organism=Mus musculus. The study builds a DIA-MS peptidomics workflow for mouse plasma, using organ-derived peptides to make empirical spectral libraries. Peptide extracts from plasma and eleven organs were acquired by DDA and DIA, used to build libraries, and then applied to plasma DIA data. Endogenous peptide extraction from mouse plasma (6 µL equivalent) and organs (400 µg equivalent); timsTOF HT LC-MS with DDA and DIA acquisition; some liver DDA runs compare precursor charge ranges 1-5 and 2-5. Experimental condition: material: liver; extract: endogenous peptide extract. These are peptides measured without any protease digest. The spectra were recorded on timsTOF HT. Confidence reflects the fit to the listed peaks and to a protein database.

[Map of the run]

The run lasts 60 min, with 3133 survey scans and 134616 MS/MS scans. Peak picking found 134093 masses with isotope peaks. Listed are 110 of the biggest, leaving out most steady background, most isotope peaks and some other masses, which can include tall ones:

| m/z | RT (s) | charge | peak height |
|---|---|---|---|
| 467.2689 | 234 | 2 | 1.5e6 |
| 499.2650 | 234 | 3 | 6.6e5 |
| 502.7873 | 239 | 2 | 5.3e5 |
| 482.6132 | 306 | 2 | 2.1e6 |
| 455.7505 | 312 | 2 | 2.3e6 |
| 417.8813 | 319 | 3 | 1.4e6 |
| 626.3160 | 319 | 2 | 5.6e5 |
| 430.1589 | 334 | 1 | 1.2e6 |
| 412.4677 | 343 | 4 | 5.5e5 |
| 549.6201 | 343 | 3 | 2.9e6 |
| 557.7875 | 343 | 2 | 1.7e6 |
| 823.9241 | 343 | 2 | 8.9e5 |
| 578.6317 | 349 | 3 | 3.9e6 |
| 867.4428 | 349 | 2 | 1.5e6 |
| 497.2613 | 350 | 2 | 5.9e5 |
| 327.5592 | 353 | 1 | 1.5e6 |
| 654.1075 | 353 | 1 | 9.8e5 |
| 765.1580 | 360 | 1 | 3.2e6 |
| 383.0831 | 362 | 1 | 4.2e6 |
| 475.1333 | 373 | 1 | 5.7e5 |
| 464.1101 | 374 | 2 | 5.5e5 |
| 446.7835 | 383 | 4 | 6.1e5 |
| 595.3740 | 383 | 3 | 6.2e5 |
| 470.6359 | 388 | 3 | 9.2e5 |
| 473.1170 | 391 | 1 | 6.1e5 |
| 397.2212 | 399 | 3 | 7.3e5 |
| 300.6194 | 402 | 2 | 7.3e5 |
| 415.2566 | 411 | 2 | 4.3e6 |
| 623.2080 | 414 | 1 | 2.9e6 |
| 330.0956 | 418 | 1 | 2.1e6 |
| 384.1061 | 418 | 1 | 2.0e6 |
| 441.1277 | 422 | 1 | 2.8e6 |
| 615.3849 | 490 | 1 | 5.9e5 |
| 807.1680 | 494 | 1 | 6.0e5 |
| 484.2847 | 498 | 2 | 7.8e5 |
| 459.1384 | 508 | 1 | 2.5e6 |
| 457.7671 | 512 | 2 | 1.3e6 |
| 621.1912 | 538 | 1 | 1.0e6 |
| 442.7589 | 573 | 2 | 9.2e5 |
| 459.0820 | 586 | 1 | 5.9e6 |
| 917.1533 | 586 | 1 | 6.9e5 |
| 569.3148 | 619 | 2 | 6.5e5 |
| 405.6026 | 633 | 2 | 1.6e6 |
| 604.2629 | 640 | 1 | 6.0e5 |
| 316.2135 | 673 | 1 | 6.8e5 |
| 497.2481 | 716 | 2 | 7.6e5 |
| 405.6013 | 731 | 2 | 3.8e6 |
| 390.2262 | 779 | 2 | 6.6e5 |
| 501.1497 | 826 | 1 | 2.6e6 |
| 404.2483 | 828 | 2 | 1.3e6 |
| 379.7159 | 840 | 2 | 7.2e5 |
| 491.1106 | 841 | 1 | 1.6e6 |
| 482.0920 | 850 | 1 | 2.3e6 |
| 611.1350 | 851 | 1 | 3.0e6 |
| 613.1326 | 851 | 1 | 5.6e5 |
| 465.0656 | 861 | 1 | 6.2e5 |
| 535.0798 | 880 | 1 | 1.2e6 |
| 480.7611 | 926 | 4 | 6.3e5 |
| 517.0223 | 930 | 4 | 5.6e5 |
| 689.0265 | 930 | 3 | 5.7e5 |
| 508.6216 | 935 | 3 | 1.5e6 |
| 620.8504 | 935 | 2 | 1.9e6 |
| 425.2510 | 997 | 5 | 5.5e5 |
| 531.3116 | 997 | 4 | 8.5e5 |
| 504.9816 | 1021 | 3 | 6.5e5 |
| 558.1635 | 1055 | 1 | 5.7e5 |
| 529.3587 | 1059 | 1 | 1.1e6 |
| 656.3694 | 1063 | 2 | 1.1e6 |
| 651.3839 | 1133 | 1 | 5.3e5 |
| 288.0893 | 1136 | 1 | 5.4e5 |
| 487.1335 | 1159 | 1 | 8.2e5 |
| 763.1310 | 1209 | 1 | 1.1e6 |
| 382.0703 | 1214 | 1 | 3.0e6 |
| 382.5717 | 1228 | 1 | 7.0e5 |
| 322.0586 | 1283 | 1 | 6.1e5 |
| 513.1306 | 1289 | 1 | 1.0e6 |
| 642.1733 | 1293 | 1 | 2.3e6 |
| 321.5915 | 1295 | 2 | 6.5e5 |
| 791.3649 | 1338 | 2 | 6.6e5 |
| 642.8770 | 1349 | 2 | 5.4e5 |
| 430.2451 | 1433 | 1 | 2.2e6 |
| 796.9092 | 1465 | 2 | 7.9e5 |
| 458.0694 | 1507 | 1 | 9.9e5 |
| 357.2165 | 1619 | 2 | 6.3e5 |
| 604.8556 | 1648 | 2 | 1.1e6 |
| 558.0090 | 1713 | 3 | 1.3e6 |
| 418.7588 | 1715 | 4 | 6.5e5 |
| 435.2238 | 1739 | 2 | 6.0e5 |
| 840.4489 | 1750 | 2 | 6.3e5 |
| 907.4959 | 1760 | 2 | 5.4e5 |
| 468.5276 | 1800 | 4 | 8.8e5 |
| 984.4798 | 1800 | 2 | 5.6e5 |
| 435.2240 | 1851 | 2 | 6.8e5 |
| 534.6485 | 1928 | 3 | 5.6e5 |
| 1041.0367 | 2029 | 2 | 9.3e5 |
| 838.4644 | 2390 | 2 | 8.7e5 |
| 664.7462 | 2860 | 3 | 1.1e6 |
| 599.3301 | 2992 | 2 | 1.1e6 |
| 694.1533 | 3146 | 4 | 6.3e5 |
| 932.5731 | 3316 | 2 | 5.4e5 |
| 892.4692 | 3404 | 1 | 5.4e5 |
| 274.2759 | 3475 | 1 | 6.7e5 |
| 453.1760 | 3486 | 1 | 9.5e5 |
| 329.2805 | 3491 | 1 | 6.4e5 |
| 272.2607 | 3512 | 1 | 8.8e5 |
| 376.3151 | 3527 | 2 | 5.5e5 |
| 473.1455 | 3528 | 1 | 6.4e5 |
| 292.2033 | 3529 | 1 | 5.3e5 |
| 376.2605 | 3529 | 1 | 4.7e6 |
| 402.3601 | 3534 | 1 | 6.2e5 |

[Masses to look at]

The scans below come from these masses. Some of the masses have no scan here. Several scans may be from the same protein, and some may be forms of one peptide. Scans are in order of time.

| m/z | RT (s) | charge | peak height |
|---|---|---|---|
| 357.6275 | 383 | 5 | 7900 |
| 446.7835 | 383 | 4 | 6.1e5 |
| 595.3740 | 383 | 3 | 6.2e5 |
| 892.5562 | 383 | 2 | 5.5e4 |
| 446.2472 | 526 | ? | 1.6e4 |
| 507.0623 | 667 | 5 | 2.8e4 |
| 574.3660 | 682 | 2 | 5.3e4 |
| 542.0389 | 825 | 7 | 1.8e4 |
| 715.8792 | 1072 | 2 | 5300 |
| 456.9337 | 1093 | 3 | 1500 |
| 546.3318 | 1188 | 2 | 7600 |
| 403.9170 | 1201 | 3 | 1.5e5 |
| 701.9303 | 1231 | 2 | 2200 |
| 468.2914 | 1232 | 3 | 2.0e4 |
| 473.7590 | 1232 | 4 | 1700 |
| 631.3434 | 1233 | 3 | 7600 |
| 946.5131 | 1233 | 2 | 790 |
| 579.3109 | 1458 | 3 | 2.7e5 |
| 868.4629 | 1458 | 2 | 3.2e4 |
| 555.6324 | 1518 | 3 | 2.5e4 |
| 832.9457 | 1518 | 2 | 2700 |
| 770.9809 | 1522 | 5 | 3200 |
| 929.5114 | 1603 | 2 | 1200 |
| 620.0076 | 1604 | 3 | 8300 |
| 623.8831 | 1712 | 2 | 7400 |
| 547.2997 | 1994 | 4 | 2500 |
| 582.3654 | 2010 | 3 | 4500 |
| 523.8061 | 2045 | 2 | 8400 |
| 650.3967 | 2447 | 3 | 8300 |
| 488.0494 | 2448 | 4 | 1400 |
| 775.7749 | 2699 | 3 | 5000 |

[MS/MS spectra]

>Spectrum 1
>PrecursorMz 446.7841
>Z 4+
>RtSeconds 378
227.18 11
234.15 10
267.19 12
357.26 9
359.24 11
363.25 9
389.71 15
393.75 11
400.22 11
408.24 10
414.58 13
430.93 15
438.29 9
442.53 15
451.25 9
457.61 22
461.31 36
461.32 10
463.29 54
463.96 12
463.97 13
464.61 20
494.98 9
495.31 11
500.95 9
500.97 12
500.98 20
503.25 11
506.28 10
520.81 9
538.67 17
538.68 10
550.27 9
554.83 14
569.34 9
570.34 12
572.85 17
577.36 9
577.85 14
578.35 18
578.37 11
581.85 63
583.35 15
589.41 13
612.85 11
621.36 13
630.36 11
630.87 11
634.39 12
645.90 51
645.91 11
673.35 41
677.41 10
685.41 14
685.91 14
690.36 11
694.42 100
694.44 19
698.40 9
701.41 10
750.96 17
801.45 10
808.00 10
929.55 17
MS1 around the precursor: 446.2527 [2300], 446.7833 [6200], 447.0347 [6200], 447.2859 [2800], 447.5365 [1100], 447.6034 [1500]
Peptide: AVLLPKKTESQKVKSK
Match confidence: 99%
Other candidates: nothing close
Fragment matches:
* 234.15 = y2
* 461.31 = y4
* 589.41 = y5
* 359.24 = y6++
* 581.85 = y10++
* 645.90 = y11++
* 430.93 = y11+++
* 694.42 = y12++
* 463.29 = y12+++
* 750.96 = y13++
* 500.97 = y13+++
* 538.67 = y14+++
* 393.75 = y7-H2O++
* 572.85 = y10-H2O++
* 685.41 = y12-H2O++
* 685.91 = y12-NH3++
* 442.53 = precursor-NH3++++
* 227.18 = LL internal

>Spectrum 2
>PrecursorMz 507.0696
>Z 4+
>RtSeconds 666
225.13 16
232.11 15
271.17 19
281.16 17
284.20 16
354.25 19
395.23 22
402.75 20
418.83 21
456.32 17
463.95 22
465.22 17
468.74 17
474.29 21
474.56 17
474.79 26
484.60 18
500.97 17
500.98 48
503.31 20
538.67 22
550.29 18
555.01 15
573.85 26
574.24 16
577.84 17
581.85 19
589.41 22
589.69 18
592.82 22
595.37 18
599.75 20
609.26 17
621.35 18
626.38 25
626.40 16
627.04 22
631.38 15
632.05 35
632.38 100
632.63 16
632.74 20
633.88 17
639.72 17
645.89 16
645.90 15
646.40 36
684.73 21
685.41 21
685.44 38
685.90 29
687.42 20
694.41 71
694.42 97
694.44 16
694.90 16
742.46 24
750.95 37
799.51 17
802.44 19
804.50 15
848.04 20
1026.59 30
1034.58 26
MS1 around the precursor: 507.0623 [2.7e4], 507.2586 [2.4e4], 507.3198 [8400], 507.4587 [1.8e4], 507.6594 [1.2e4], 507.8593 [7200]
Compared with scan 1, the neutral mass is about 241.14 Da heavier. Recurring here: scan 1's y5, y10++, y11++, y12++, y13++, y13+++ and y14+++.
Peptide: IQAVLLPKKTESQKVKSK
Match confidence: 99%
Other candidates: nothing close
Fragment matches:
* 589.41 = y5
* 804.50 = y7
* 402.75 = y7++
* 1034.58 = y9
* 581.85 = y10++
* 645.89 = y11++
* 694.41 = y12++
* 750.95 = y13++
* 500.97 = y13+++
* 538.67 = y14+++
* 595.37 = y16+++
* 627.04 = b17+++
* 685.41 = y12-H2O++
* 685.90 = y12-NH3++
* 742.46 = y13-NH3++
* 848.04 = y15-H2O++
* 225.13 = b2-NH3
* 395.23 = b4-NH3
* 284.20 = AVL internal
* 354.25 = PKK internal

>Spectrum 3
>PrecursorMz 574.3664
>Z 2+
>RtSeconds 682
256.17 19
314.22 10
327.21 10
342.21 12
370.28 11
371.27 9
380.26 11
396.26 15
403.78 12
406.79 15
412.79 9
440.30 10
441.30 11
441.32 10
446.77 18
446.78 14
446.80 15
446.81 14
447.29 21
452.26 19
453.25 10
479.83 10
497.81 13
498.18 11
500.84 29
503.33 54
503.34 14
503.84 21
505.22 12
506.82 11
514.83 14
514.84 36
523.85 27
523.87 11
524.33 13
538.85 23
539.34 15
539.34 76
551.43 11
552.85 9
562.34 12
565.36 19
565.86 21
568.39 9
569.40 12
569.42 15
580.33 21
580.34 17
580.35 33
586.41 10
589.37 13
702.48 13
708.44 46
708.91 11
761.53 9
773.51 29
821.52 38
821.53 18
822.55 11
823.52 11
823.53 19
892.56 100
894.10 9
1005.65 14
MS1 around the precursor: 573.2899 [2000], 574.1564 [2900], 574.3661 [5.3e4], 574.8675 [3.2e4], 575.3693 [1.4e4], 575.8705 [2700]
Peptide: AAIALKKKGFT
Match confidence: 99%
Other candidates: nothing close
Fragment matches:
* 452.26 = y4
* 580.34 = y5
* 708.44 = y6
* 821.52 = y7
* 892.56 = y8
* 446.78 = y8++
* 1005.65 = y9
* 503.33 = y9++
* 538.85 = y10++
* 256.17 = b3
* 327.21 = b4
* 568.39 = b6
* 412.79 = b8++
* 441.30 = b9++
* 514.84 = b10++
* 562.34 = y5-H2O
* 403.78 = b8-H2O++
* 565.36 = precursor-H2O++
* 314.22 = KKG internal
* 441.32 = ALKK internal
* 565.86 = precursor-H2O++ M+1

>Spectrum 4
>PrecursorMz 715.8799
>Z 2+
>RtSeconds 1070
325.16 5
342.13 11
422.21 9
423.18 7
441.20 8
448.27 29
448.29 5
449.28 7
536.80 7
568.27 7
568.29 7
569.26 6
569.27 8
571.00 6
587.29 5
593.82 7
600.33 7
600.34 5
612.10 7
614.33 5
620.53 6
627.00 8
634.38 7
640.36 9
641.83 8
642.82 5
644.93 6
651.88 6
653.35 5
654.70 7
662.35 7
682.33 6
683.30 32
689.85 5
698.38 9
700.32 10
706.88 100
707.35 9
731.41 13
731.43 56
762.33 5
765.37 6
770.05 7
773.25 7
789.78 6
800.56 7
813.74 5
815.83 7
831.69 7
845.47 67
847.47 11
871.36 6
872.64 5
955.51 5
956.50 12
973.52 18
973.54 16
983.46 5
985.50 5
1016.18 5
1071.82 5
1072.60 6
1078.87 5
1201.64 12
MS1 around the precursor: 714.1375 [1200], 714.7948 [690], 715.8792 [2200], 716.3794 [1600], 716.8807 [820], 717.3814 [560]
Peptide: QTEVQNPSVTSKI
Match confidence: 99%
Other candidates: nothing close
Fragment matches:
* 448.27 = y4
* 634.38 = y6
* 731.43 = y7
* 845.47 = y8
* 973.54 = y9
* 1072.60 = y10
* 536.80 = y10++
* 1201.64 = y11
* 700.32 = b6
* 983.46 = b9
* 955.51 = y9-H2O
* 956.50 = y9-NH3
* 342.13 = b3-NH3
* 441.20 = b4-NH3
* 568.27 = b5-H2O
* 569.26 = b5-NH3
* 683.30 = b6-NH3
* 641.83 = b12-NH3++
* 706.88 = precursor-H2O++

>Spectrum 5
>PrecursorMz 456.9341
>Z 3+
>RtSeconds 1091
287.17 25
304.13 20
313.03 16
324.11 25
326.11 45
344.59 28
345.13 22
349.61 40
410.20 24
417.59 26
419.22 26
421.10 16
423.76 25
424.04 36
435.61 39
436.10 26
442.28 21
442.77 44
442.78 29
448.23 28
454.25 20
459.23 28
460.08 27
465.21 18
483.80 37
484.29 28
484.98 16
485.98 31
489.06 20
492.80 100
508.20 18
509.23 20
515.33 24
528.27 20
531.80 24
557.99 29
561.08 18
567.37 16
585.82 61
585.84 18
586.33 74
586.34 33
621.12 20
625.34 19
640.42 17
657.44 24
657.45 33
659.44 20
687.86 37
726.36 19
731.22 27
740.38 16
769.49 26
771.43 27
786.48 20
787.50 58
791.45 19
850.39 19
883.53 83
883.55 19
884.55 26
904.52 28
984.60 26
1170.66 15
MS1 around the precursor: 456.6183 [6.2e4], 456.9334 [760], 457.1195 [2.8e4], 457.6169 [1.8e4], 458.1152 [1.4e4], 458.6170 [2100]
Peptide: VVADTPELQRIK
Match confidence: 90%
Other candidates: nothing close
Fragment matches:
* 657.44 = y5
* 786.48 = y6
* 883.53 = y7
* 442.28 = y7++
* 984.60 = y8
* 492.80 = y8++
* 1170.66 = y10
* 585.82 = y10++
* 640.42 = y5-NH3
* 586.33 = y10++ M+1

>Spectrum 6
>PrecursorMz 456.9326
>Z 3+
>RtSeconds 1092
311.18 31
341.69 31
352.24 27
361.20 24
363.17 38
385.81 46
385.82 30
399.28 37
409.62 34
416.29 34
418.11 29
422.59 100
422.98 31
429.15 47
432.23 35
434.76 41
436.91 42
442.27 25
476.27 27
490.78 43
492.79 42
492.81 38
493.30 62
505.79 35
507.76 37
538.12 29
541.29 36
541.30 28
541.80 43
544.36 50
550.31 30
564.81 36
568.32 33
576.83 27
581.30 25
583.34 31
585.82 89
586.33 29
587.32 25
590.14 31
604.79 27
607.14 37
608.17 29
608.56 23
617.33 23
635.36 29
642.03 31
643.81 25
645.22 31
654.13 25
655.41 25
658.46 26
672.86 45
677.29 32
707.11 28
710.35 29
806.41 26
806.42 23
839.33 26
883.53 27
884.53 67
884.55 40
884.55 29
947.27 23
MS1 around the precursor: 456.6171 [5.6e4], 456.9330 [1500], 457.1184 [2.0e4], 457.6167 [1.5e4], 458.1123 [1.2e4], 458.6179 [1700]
Same precursor as scan 5 and at about the same time. The peaks in common include scan 5's y7, y7++, y8++ and y10++.
Peptide: VVADTPELQRIK
Match confidence: 99%
Other candidates: nothing close
Fragment matches:
* 544.36 = y4
* 883.53 = y7
* 442.27 = y7++
* 492.79 = y8++
* 550.31 = y9++
* 585.82 = y10++
* 635.36 = y11++
* 399.28 = y3-NH3
* 541.30 = y9-H2O++
* 541.80 = y9-NH3++
* 576.83 = y10-H2O++

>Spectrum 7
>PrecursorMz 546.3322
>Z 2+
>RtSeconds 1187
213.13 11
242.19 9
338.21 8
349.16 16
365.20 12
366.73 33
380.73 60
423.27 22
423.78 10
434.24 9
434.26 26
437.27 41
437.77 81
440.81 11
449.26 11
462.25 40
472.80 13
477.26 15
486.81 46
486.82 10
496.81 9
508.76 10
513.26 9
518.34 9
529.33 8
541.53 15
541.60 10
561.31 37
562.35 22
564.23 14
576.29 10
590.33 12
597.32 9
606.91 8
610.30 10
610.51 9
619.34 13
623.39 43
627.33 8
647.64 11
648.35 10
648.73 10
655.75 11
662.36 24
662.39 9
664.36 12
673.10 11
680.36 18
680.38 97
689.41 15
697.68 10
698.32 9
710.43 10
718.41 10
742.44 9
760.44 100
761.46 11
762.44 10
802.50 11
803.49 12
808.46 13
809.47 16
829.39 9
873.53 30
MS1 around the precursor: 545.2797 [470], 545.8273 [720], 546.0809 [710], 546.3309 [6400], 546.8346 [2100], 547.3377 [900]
Peptide: GLLKPGGHLVT
Match confidence: 99%
Other candidates: nothing close
Fragment matches:
* 680.38 = y7
* 808.46 = y8
* 623.39 = b7
* 760.44 = b8
* 380.73 = b8++
* 873.53 = b9
* 437.27 = b9++
* 486.81 = b10++
* 662.36 = y7-H2O
* 742.44 = b8-H2O
* 349.16 = PGGH internal
* 365.20 = GGHL internal
* 462.25 = PGGHL internal
* 561.31 = PGGHLV internal

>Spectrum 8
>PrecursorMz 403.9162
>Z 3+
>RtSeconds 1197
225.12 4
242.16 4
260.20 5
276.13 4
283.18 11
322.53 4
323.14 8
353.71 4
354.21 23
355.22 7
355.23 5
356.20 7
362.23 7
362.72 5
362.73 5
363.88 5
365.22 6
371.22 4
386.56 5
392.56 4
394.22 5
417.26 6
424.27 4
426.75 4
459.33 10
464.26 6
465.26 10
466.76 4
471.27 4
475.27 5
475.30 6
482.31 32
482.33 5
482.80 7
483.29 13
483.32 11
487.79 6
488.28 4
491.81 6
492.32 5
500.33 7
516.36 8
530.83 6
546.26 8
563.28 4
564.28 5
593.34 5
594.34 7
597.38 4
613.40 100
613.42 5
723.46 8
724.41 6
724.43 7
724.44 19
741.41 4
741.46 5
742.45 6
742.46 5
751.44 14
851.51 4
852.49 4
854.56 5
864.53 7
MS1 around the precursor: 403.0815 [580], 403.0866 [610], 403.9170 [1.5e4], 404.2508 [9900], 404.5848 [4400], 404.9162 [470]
Peptide: unidentified

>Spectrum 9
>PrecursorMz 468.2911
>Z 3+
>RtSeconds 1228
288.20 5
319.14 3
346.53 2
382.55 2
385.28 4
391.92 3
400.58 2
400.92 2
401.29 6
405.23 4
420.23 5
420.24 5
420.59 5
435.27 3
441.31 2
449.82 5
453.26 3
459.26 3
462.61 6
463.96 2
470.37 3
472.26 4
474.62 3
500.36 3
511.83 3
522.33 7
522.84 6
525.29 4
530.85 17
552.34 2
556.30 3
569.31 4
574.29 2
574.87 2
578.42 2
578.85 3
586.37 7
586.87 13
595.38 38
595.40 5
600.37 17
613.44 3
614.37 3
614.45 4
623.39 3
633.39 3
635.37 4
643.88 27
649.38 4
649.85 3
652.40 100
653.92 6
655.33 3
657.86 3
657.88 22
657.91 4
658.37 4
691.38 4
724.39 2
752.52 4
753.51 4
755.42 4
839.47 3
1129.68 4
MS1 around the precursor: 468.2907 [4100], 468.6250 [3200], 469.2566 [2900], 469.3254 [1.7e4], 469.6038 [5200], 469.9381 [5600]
Peptide: VNEYKRIVLLR
Match confidence: 99%
Other candidates: nothing close
Fragment matches:
* 288.20 = y2
* 401.29 = y3
* 500.36 = y4
* 613.44 = y5
* 385.28 = y6++
* 530.85 = y8++
* 595.38 = y9++
* 652.40 = y10++
* 435.27 = y10+++
* 752.52 = y6-NH3
* 522.33 = y8-NH3++
* 586.37 = y9-H2O++
* 586.87 = y9-NH3++
* 643.88 = y10-NH3++
* 462.61 = precursor-NH3+++

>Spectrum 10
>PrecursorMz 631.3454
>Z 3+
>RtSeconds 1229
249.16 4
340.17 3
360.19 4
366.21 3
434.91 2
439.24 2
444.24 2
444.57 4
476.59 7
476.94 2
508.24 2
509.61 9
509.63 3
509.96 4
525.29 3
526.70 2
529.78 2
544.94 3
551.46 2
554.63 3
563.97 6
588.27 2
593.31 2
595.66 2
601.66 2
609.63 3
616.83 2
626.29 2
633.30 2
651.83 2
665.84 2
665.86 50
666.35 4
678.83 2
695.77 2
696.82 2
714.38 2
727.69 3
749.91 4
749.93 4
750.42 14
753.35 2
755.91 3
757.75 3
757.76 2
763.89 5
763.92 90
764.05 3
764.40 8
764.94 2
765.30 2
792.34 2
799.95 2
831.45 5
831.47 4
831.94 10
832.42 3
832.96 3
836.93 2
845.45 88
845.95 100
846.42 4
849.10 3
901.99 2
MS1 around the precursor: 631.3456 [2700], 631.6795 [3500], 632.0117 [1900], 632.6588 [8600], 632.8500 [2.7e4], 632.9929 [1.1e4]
Peptide: RKGNYAERVGAGAPVYLA
Match confidence: 90%
Other candidates: nothing close
Fragment matches:
* 366.21 = y3
* 665.86 = b13++
* 714.38 = b14++
* 763.92 = b15++
* 845.45 = b16++
* 901.99 = b17++
* 439.24 = b4-NH3
* 593.31 = b11-NH3++
* 836.93 = b16-NH3++
* 360.19 = PVY internal
* 845.95 = b16++ M+1

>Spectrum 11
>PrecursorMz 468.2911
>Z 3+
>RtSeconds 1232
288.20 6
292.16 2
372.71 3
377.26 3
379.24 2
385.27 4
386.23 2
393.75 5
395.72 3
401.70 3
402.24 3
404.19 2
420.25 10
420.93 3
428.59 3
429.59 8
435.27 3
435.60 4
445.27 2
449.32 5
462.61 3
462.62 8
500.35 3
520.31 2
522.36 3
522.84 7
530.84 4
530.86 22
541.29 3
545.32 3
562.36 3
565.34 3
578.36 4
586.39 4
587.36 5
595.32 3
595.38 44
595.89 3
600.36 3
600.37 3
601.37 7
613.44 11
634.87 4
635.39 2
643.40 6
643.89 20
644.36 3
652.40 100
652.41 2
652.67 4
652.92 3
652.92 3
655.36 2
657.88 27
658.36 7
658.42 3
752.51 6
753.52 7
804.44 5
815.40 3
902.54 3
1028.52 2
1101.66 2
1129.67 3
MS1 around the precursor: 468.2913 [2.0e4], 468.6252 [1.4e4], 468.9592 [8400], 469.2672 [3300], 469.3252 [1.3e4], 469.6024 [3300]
The same precursor as scan 9 and at about the same time. The peaks in common include scan 9's y2, y4, y5, y6++, y8++, y9++, y10++ and y10+++.
Peptide: VNEYKRIVLLR
Match confidence: 99%
Other candidates: nothing close
Fragment matches:
* 288.20 = y2
* 500.35 = y4
* 613.44 = y5
* 385.27 = y6++
* 449.32 = y7++
* 530.86 = y8++
* 595.38 = y9++
* 652.40 = y10++
* 435.27 = y10+++
* 395.72 = b6++
* 752.51 = y6-NH3
* 643.40 = y10-H2O++
* 643.89 = y10-NH3++
* 462.62 = precursor-NH3+++

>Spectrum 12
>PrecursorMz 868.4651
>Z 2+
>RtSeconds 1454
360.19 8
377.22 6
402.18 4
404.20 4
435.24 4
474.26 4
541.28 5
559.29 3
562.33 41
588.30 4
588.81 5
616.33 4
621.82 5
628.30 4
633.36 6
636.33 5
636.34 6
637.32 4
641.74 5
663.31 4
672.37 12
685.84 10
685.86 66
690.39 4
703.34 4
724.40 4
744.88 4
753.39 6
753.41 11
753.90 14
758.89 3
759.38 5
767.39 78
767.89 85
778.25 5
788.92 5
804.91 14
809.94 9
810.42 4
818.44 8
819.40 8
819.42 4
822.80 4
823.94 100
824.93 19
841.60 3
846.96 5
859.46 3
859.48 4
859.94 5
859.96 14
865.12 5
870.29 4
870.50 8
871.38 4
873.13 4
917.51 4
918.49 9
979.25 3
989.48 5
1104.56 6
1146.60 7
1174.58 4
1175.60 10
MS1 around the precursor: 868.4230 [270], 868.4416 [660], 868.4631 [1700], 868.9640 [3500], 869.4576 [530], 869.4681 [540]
Compared with scan 10, the neutral mass is about 156.10 Da lighter. Shifted by that mass, divided by the ion's charge: that scan's b14++ to 636.33 (b13++ here), b15++ to 685.86 (b14++ here), b16++ to 767.39 (b15++ here), b17++ to 823.94 (b16++ here).
Peptide: KGNYAERVGAGAPVYLA
Match confidence: 99%
Other candidates: nothing close
Fragment matches:
* 562.33 = y5
* 633.36 = y6
* 690.39 = y7
* 818.44 = y9
* 917.51 = y10
* 663.31 = b6
* 819.42 = b7
* 918.49 = b8
* 1174.58 = b12
* 636.33 = b13++
* 685.86 = b14++
* 767.39 = b15++
* 823.94 = b16++
* 758.89 = b15-NH3++
* 1146.60 = a12
* 859.46 = precursor-H2O++
* 859.94 = precursor-NH3++
* 767.89 = b15++ M+1

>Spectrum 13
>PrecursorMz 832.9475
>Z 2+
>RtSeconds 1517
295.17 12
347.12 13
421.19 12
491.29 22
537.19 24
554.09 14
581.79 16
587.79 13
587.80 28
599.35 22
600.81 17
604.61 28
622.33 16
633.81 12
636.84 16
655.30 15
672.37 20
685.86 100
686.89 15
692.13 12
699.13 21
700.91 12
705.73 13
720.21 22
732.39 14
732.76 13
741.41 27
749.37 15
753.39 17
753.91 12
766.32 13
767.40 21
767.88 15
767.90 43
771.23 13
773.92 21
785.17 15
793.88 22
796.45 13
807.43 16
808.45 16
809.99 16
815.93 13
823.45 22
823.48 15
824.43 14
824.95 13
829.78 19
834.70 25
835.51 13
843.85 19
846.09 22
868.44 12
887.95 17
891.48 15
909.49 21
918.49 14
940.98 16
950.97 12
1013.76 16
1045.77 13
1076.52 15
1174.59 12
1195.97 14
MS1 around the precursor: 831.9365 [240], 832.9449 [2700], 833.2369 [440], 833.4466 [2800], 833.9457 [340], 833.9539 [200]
Relative to scan 12, this peptide measures about 71.04 Da lighter. Shared peaks include scan 12's b8, b14++ and b15++. Shifted by that mass: scan 12's y5 to 491.29 (y4 here).
Peptide: KGNYAERVGAGAPVYL
Match confidence: 90%
Other candidates: nothing close
Fragment matches:
* 295.17 = y2
* 491.29 = y4
* 918.49 = b8
* 587.80 = b12++
* 685.86 = b14++
* 767.40 = b15++
* 824.43 = precursor-NH3++

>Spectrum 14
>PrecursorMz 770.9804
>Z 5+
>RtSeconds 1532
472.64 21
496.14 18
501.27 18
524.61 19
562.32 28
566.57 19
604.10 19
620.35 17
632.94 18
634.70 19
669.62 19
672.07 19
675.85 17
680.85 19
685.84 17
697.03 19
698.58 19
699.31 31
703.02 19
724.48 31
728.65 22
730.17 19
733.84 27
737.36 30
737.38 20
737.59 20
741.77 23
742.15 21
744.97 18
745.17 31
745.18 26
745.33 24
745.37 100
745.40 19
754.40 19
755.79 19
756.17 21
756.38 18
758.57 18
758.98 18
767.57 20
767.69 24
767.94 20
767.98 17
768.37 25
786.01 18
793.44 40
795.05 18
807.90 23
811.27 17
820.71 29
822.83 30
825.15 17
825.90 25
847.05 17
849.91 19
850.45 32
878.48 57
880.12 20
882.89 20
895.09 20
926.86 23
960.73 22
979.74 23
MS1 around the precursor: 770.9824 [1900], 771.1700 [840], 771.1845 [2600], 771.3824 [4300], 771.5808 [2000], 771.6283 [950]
Peptide: no confident match

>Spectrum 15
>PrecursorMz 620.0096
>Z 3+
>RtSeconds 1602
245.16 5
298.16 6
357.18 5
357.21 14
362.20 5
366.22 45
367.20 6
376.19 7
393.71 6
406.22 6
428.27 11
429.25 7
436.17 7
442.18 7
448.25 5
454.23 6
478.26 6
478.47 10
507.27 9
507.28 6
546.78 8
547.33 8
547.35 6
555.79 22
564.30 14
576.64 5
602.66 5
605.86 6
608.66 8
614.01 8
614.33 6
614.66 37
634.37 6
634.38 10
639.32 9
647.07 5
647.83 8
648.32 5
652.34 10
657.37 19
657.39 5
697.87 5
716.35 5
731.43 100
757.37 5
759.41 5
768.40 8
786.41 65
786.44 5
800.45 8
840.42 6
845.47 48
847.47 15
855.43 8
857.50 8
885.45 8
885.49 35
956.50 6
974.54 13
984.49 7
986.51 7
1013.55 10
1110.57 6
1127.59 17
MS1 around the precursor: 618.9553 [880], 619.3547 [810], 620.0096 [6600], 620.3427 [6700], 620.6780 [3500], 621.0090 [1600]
Against scan 4, the neutral mass is about 427.26 Da heavier. The peaks in common include that scan's y6, y7 and y8. Moved by the same mass: that scan's b6 to 1127.59 (b9 here).
Peptide: KWLQTEVQNPSVTSKI
Match confidence: 99%
Other candidates: nothing close
Fragment matches:
* 547.35 = y5
* 634.38 = y6
* 731.43 = y7
* 366.22 = y7++
* 845.47 = y8
* 428.27 = b3
* 657.37 = b5
* 786.41 = b6
* 393.71 = b6++
* 885.49 = b7
* 1013.55 = b8
* 507.27 = b8++
* 1127.59 = b9
* 564.30 = b9++
* 357.21 = y7-H2O++
* 956.50 = y9-NH3
* 478.26 = y9-H2O++
* 768.40 = b6-H2O
* 1110.57 = b9-NH3
* 555.79 = b9-NH3++
* 647.83 = b11-NH3++
* 857.50 = a7
* 614.01 = precursor-H2O+++
* 614.33 = precursor-NH3+++
* 357.18 = EVQ internal

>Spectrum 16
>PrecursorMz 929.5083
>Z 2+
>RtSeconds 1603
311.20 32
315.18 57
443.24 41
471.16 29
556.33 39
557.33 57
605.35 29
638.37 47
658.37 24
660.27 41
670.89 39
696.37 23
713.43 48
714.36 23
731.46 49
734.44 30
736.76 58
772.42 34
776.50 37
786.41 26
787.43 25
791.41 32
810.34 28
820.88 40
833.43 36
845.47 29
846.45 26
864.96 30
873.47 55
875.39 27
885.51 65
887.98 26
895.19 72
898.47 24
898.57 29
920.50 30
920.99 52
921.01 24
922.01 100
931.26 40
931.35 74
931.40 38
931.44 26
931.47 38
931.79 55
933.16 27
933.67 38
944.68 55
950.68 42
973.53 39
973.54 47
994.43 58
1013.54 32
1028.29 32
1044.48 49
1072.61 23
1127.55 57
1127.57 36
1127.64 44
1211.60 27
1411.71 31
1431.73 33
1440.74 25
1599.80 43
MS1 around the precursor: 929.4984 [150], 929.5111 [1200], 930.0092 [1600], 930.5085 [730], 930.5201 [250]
Same neutral mass as scan 15, at another charge and at about the same time. The peaks in common include scan 15's b6, b8, b9 and y8.
Peptide: KWLQTEVQNPSVTSKI
Match confidence: 90%
Other candidates: nothing close
Fragment matches:
* 845.47 = y8
* 973.53 = y9
* 1072.61 = y10
* 772.42 = y14++
* 315.18 = b2
* 556.33 = b4
* 786.41 = b6
* 1013.54 = b8
* 1127.57 = b9
* 713.43 = y7-H2O
* 791.41 = b14-NH3++
* 920.50 = precursor-H2O++
* 920.99 = precursor-NH3++

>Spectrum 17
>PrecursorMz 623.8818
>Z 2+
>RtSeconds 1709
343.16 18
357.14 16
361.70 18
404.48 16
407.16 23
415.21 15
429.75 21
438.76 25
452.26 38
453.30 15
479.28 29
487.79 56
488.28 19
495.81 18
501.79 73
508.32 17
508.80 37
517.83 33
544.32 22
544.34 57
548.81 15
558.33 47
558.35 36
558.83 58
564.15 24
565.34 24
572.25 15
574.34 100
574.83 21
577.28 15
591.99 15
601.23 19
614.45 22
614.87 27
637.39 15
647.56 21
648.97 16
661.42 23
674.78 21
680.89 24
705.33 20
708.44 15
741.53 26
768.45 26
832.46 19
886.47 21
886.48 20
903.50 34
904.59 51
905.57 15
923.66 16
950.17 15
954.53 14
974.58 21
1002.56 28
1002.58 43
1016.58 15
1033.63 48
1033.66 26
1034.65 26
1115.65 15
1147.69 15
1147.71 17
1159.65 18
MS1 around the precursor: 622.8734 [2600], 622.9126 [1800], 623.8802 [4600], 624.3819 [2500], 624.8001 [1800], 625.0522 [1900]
Peptide: VNEYKRIVLL
Match confidence: 99%
Other candidates: nothing close
Fragment matches:
* 741.53 = y6
* 904.59 = y7
* 1033.63 = y8
* 1147.69 = y9
* 574.34 = y9++
* 343.16 = b3
* 903.50 = b7
* 452.26 = b7++
* 1002.58 = b8
* 501.79 = b8++
* 1115.65 = b9
* 558.33 = b9++
* 508.32 = y8-H2O++
* 565.34 = y9-H2O++
* 886.48 = b7-NH3
* 974.58 = a8
* 614.87 = precursor-H2O++
* 558.83 = b9++ M+1

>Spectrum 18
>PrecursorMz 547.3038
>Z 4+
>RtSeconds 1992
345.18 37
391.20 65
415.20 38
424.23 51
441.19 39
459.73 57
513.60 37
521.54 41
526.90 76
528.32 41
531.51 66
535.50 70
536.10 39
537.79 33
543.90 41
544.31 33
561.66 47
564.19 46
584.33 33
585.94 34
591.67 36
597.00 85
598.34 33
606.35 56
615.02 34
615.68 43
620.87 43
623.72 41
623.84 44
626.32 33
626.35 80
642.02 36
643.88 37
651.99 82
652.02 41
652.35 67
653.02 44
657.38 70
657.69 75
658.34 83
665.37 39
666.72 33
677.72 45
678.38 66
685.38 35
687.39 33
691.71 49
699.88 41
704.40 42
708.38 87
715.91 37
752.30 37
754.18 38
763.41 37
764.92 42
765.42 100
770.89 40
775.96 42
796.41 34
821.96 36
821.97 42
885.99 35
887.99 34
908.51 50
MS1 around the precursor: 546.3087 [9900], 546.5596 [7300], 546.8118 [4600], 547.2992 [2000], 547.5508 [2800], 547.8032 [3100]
Peptide: SKEAEILEVLRHPKDWVH
Match confidence: 99%
Other candidates: nothing close
Fragment matches:
* 391.20 = y6++
* 459.73 = y7++
* 537.79 = y8++
* 708.38 = y11++
* 764.92 = y12++
* 885.99 = y14++
* 657.69 = y16+++
* 345.18 = b3
* 658.34 = b6
* 544.31 = b14+++
* 699.88 = y11-NH3++
* 626.35 = b11-NH3++

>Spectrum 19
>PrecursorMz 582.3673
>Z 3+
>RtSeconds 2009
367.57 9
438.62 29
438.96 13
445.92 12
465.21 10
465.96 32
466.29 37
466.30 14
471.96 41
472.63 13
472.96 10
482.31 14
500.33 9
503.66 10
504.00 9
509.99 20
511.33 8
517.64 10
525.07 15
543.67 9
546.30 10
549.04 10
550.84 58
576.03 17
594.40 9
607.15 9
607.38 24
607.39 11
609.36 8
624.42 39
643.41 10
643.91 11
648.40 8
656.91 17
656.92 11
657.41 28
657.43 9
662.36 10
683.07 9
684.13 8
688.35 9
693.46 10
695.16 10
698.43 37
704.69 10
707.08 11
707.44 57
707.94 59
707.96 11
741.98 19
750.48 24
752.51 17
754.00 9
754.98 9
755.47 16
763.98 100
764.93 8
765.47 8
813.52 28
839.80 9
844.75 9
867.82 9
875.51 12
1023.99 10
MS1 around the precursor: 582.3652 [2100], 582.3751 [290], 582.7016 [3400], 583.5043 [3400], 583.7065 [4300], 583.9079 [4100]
Compared with scan 7, this peptide measures about 653.43 Da heavier. Moved by the same mass, divided by the ion's charge: scan 7's b8++ to 707.44 (b14++ here), b9++ to 763.98 (b15++ here), b10++ to 813.52 (b16++ here).
Peptide: RLAGLLKPGGHLVTLVT
Match confidence: 99%
Other candidates: nothing close
Fragment matches:
* 511.33 = b5
* 624.42 = b6
* 752.51 = b7
* 482.31 = b10++
* 550.84 = b11++
* 607.38 = b12++
* 656.92 = b13++
* 707.44 = b14++
* 763.98 = b15++
* 813.52 = b16++
* 609.36 = y12-NH3++
* 607.39 = b6-NH3
* 648.40 = b13-NH3++
* 698.43 = b14-H2O++
* 754.98 = b15-H2O++
* 755.47 = b15-NH3++
* 707.94 = b14++ M+1

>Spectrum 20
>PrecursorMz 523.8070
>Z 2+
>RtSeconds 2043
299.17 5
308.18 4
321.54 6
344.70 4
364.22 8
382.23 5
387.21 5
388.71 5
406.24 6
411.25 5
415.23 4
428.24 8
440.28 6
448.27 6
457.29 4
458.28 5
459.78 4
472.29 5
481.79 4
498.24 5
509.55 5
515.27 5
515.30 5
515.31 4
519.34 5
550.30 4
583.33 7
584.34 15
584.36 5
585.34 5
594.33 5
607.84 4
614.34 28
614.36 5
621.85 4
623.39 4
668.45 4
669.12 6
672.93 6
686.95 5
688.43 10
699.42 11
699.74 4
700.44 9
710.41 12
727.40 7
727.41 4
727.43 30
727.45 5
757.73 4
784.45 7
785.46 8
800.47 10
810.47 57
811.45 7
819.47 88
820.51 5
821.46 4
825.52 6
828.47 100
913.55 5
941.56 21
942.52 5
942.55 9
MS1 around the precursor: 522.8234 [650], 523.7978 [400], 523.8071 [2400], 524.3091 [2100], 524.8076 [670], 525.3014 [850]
Peptide: NIMRVLTIS
Match confidence: 99%
Other candidates: nothing close
Fragment matches:
* 688.43 = y6
* 819.47 = y7
* 515.27 = b4
* 614.34 = b5
* 727.43 = b6
* 364.22 = b6++
* 828.47 = b7
* 941.56 = b8
* 810.47 = b7-H2O
* 811.45 = b7-NH3
* 515.30 = precursor-NH3++

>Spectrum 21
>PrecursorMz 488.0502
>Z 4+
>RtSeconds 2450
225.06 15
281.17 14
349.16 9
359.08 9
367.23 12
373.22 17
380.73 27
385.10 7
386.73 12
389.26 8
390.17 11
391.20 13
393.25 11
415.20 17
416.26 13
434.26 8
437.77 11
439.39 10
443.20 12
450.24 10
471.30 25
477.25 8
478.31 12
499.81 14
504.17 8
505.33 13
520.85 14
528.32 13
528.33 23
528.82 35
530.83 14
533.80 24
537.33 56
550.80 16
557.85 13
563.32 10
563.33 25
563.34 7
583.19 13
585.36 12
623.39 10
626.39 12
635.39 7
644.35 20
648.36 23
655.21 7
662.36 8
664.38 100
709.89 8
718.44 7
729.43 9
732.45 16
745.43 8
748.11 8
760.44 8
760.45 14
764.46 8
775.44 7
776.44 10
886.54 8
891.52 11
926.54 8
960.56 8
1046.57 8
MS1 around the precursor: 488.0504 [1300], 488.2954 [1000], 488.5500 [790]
Relative to scan 7, this peptide measures about 857.52 Da heavier. The peaks in common include that scan's b7, b8 and b8++.
Peptide: GLLKPGGHLVTLVTLRFQ
Match confidence: 90%
Other candidates: nothing close
Fragment matches:
* 450.24 = y3
* 563.33 = y4
* 664.38 = y5
* 623.39 = b7
* 760.44 = b8
* 380.73 = b8++
* 537.33 = b11++
* 745.43 = y6-H2O
* 373.22 = y6-H2O++
* 960.56 = y8-NH3
* 528.32 = b11-H2O++
* 528.82 = b11-NH3++
* 585.36 = b12-NH3++
* 732.45 = a8

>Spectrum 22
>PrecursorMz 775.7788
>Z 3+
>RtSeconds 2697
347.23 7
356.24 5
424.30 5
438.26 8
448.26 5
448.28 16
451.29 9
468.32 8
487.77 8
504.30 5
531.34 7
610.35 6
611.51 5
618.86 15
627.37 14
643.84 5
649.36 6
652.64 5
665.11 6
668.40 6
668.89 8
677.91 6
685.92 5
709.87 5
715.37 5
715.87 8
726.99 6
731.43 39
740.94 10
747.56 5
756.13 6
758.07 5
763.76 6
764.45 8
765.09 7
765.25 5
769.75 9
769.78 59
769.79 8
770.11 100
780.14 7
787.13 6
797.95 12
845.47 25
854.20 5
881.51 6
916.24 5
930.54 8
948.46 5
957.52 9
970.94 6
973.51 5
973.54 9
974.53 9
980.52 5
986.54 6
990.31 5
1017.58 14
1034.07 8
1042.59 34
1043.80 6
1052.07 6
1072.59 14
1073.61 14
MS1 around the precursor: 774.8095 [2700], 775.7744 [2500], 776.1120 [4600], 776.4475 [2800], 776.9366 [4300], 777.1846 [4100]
Compared with scan 15, this peptide measures about 467.31 Da heavier. Recurring here: scan 15's y7 and y8. Shifted by that mass, divided by the ion's charge: scan 15's b6++ to 627.37 (b10++ here), b8++ to 740.94 (b12++ here), b9++ to 797.95 (b13++ here).
Peptide: QILIKWLQTEVQNPSVTSKI
Match confidence: 90%
Other candidates: nothing close
Fragment matches:
* 347.23 = y3
* 448.28 = y4
* 731.43 = y7
* 845.47 = y8
* 973.54 = y9
* 1072.59 = y10
* 715.87 = y13++
* 1042.59 = y18++
* 468.32 = b4
* 627.37 = b10++
* 740.94 = b12++
* 797.95 = b13++
* 1034.07 = y18-NH3++
* 451.29 = b4-NH3
* 618.86 = b10-NH3++
* 668.40 = b11-NH3++
* 930.54 = b16-H2O++
* 769.78 = precursor-H2O+++
* 770.11 = precursor-NH3+++
* 1073.61 = y10 M+1

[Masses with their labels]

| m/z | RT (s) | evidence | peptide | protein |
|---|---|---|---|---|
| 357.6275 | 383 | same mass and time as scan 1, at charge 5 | AVLLPKKTESQKVKSK | H2aj |
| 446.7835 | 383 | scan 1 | AVLLPKKTESQKVKSK | H2aj |
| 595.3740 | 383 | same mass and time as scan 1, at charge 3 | AVLLPKKTESQKVKSK | H2aj |
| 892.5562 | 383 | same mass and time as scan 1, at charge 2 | AVLLPKKTESQKVKSK | H2aj |
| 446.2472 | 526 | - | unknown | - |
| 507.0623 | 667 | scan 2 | IQAVLLPKKTESQKVKSK | H2aj |
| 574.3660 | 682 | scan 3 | AAIALKKKGFT | Ephx2 |
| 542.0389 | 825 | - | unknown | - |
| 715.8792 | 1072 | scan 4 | QTEVQNPSVTSKI | Ephx2 |
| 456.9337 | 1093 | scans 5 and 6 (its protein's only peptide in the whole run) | VVADTPELQRIK | Lasp1 (rests on one peptide) |
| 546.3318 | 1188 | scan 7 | GLLKPGGHLVT | Inmt |
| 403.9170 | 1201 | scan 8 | unknown | - |
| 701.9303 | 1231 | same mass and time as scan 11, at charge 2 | VNEYKRIVLLR | Ifi204 (or a close relative) |
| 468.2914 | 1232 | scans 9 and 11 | VNEYKRIVLLR | Ifi204 (or a close relative) |
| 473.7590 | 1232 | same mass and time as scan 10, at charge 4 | RKGNYAERVGAGAPVYLA | H2aj |
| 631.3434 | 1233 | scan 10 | RKGNYAERVGAGAPVYLA | H2aj |
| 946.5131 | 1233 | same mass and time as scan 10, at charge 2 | RKGNYAERVGAGAPVYLA | H2aj |
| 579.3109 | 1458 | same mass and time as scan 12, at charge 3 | KGNYAERVGAGAPVYLA | H2aj |
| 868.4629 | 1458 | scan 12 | KGNYAERVGAGAPVYLA | H2aj |
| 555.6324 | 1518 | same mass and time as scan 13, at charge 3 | KGNYAERVGAGAPVYL | H2aj |
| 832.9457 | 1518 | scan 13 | KGNYAERVGAGAPVYL | H2aj |
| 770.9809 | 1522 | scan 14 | unknown | - |
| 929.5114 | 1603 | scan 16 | KWLQTEVQNPSVTSKI | Ephx2 |
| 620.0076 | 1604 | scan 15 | KWLQTEVQNPSVTSKI | Ephx2 |
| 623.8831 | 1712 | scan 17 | VNEYKRIVLL | Ifi204 (or a close relative) |
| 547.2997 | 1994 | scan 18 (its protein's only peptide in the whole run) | SKEAEILEVLRHPKDWVH | Cpox (rests on one peptide) |
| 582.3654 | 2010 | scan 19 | RLAGLLKPGGHLVTLVT | Inmt |
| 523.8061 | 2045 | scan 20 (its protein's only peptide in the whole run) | NIMRVLTIS | Pklr (rests on one peptide) |
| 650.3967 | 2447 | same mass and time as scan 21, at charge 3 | GLLKPGGHLVTLVTLRFQ | Inmt |
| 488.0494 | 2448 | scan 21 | GLLKPGGHLVTLVTLRFQ | Inmt |
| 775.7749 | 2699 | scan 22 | QILIKWLQTEVQNPSVTSKI | Ephx2 |

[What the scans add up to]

- Scans 1, 2, 10, 12 and 13: 5 peptides of Histone H2A.J (H2aj, Q8R1M2). These scans cover residues 36-53 and 112-129 of its 129 residues.
- Scans 3, 4, 15, 16 and 22: 4 peptides of Bifunctional epoxide hydrolase 2 (Ephx2, P34914). These scans cover residues 108-118 and 535-554 of its 554 residues.
- Scans 7, 19 and 21: 3 peptides of Indolethylamine N-methyltransferase (Inmt, P40936). These scans cover residues 183-203 of its 264 residues.
- Scans 9, 11 and 17: 2 peptides of Interferon-activable protein 204 (Ifi204, P0DOV2). These scans cover residues 2-12 of its 619 residues. Each could also come from a close relative.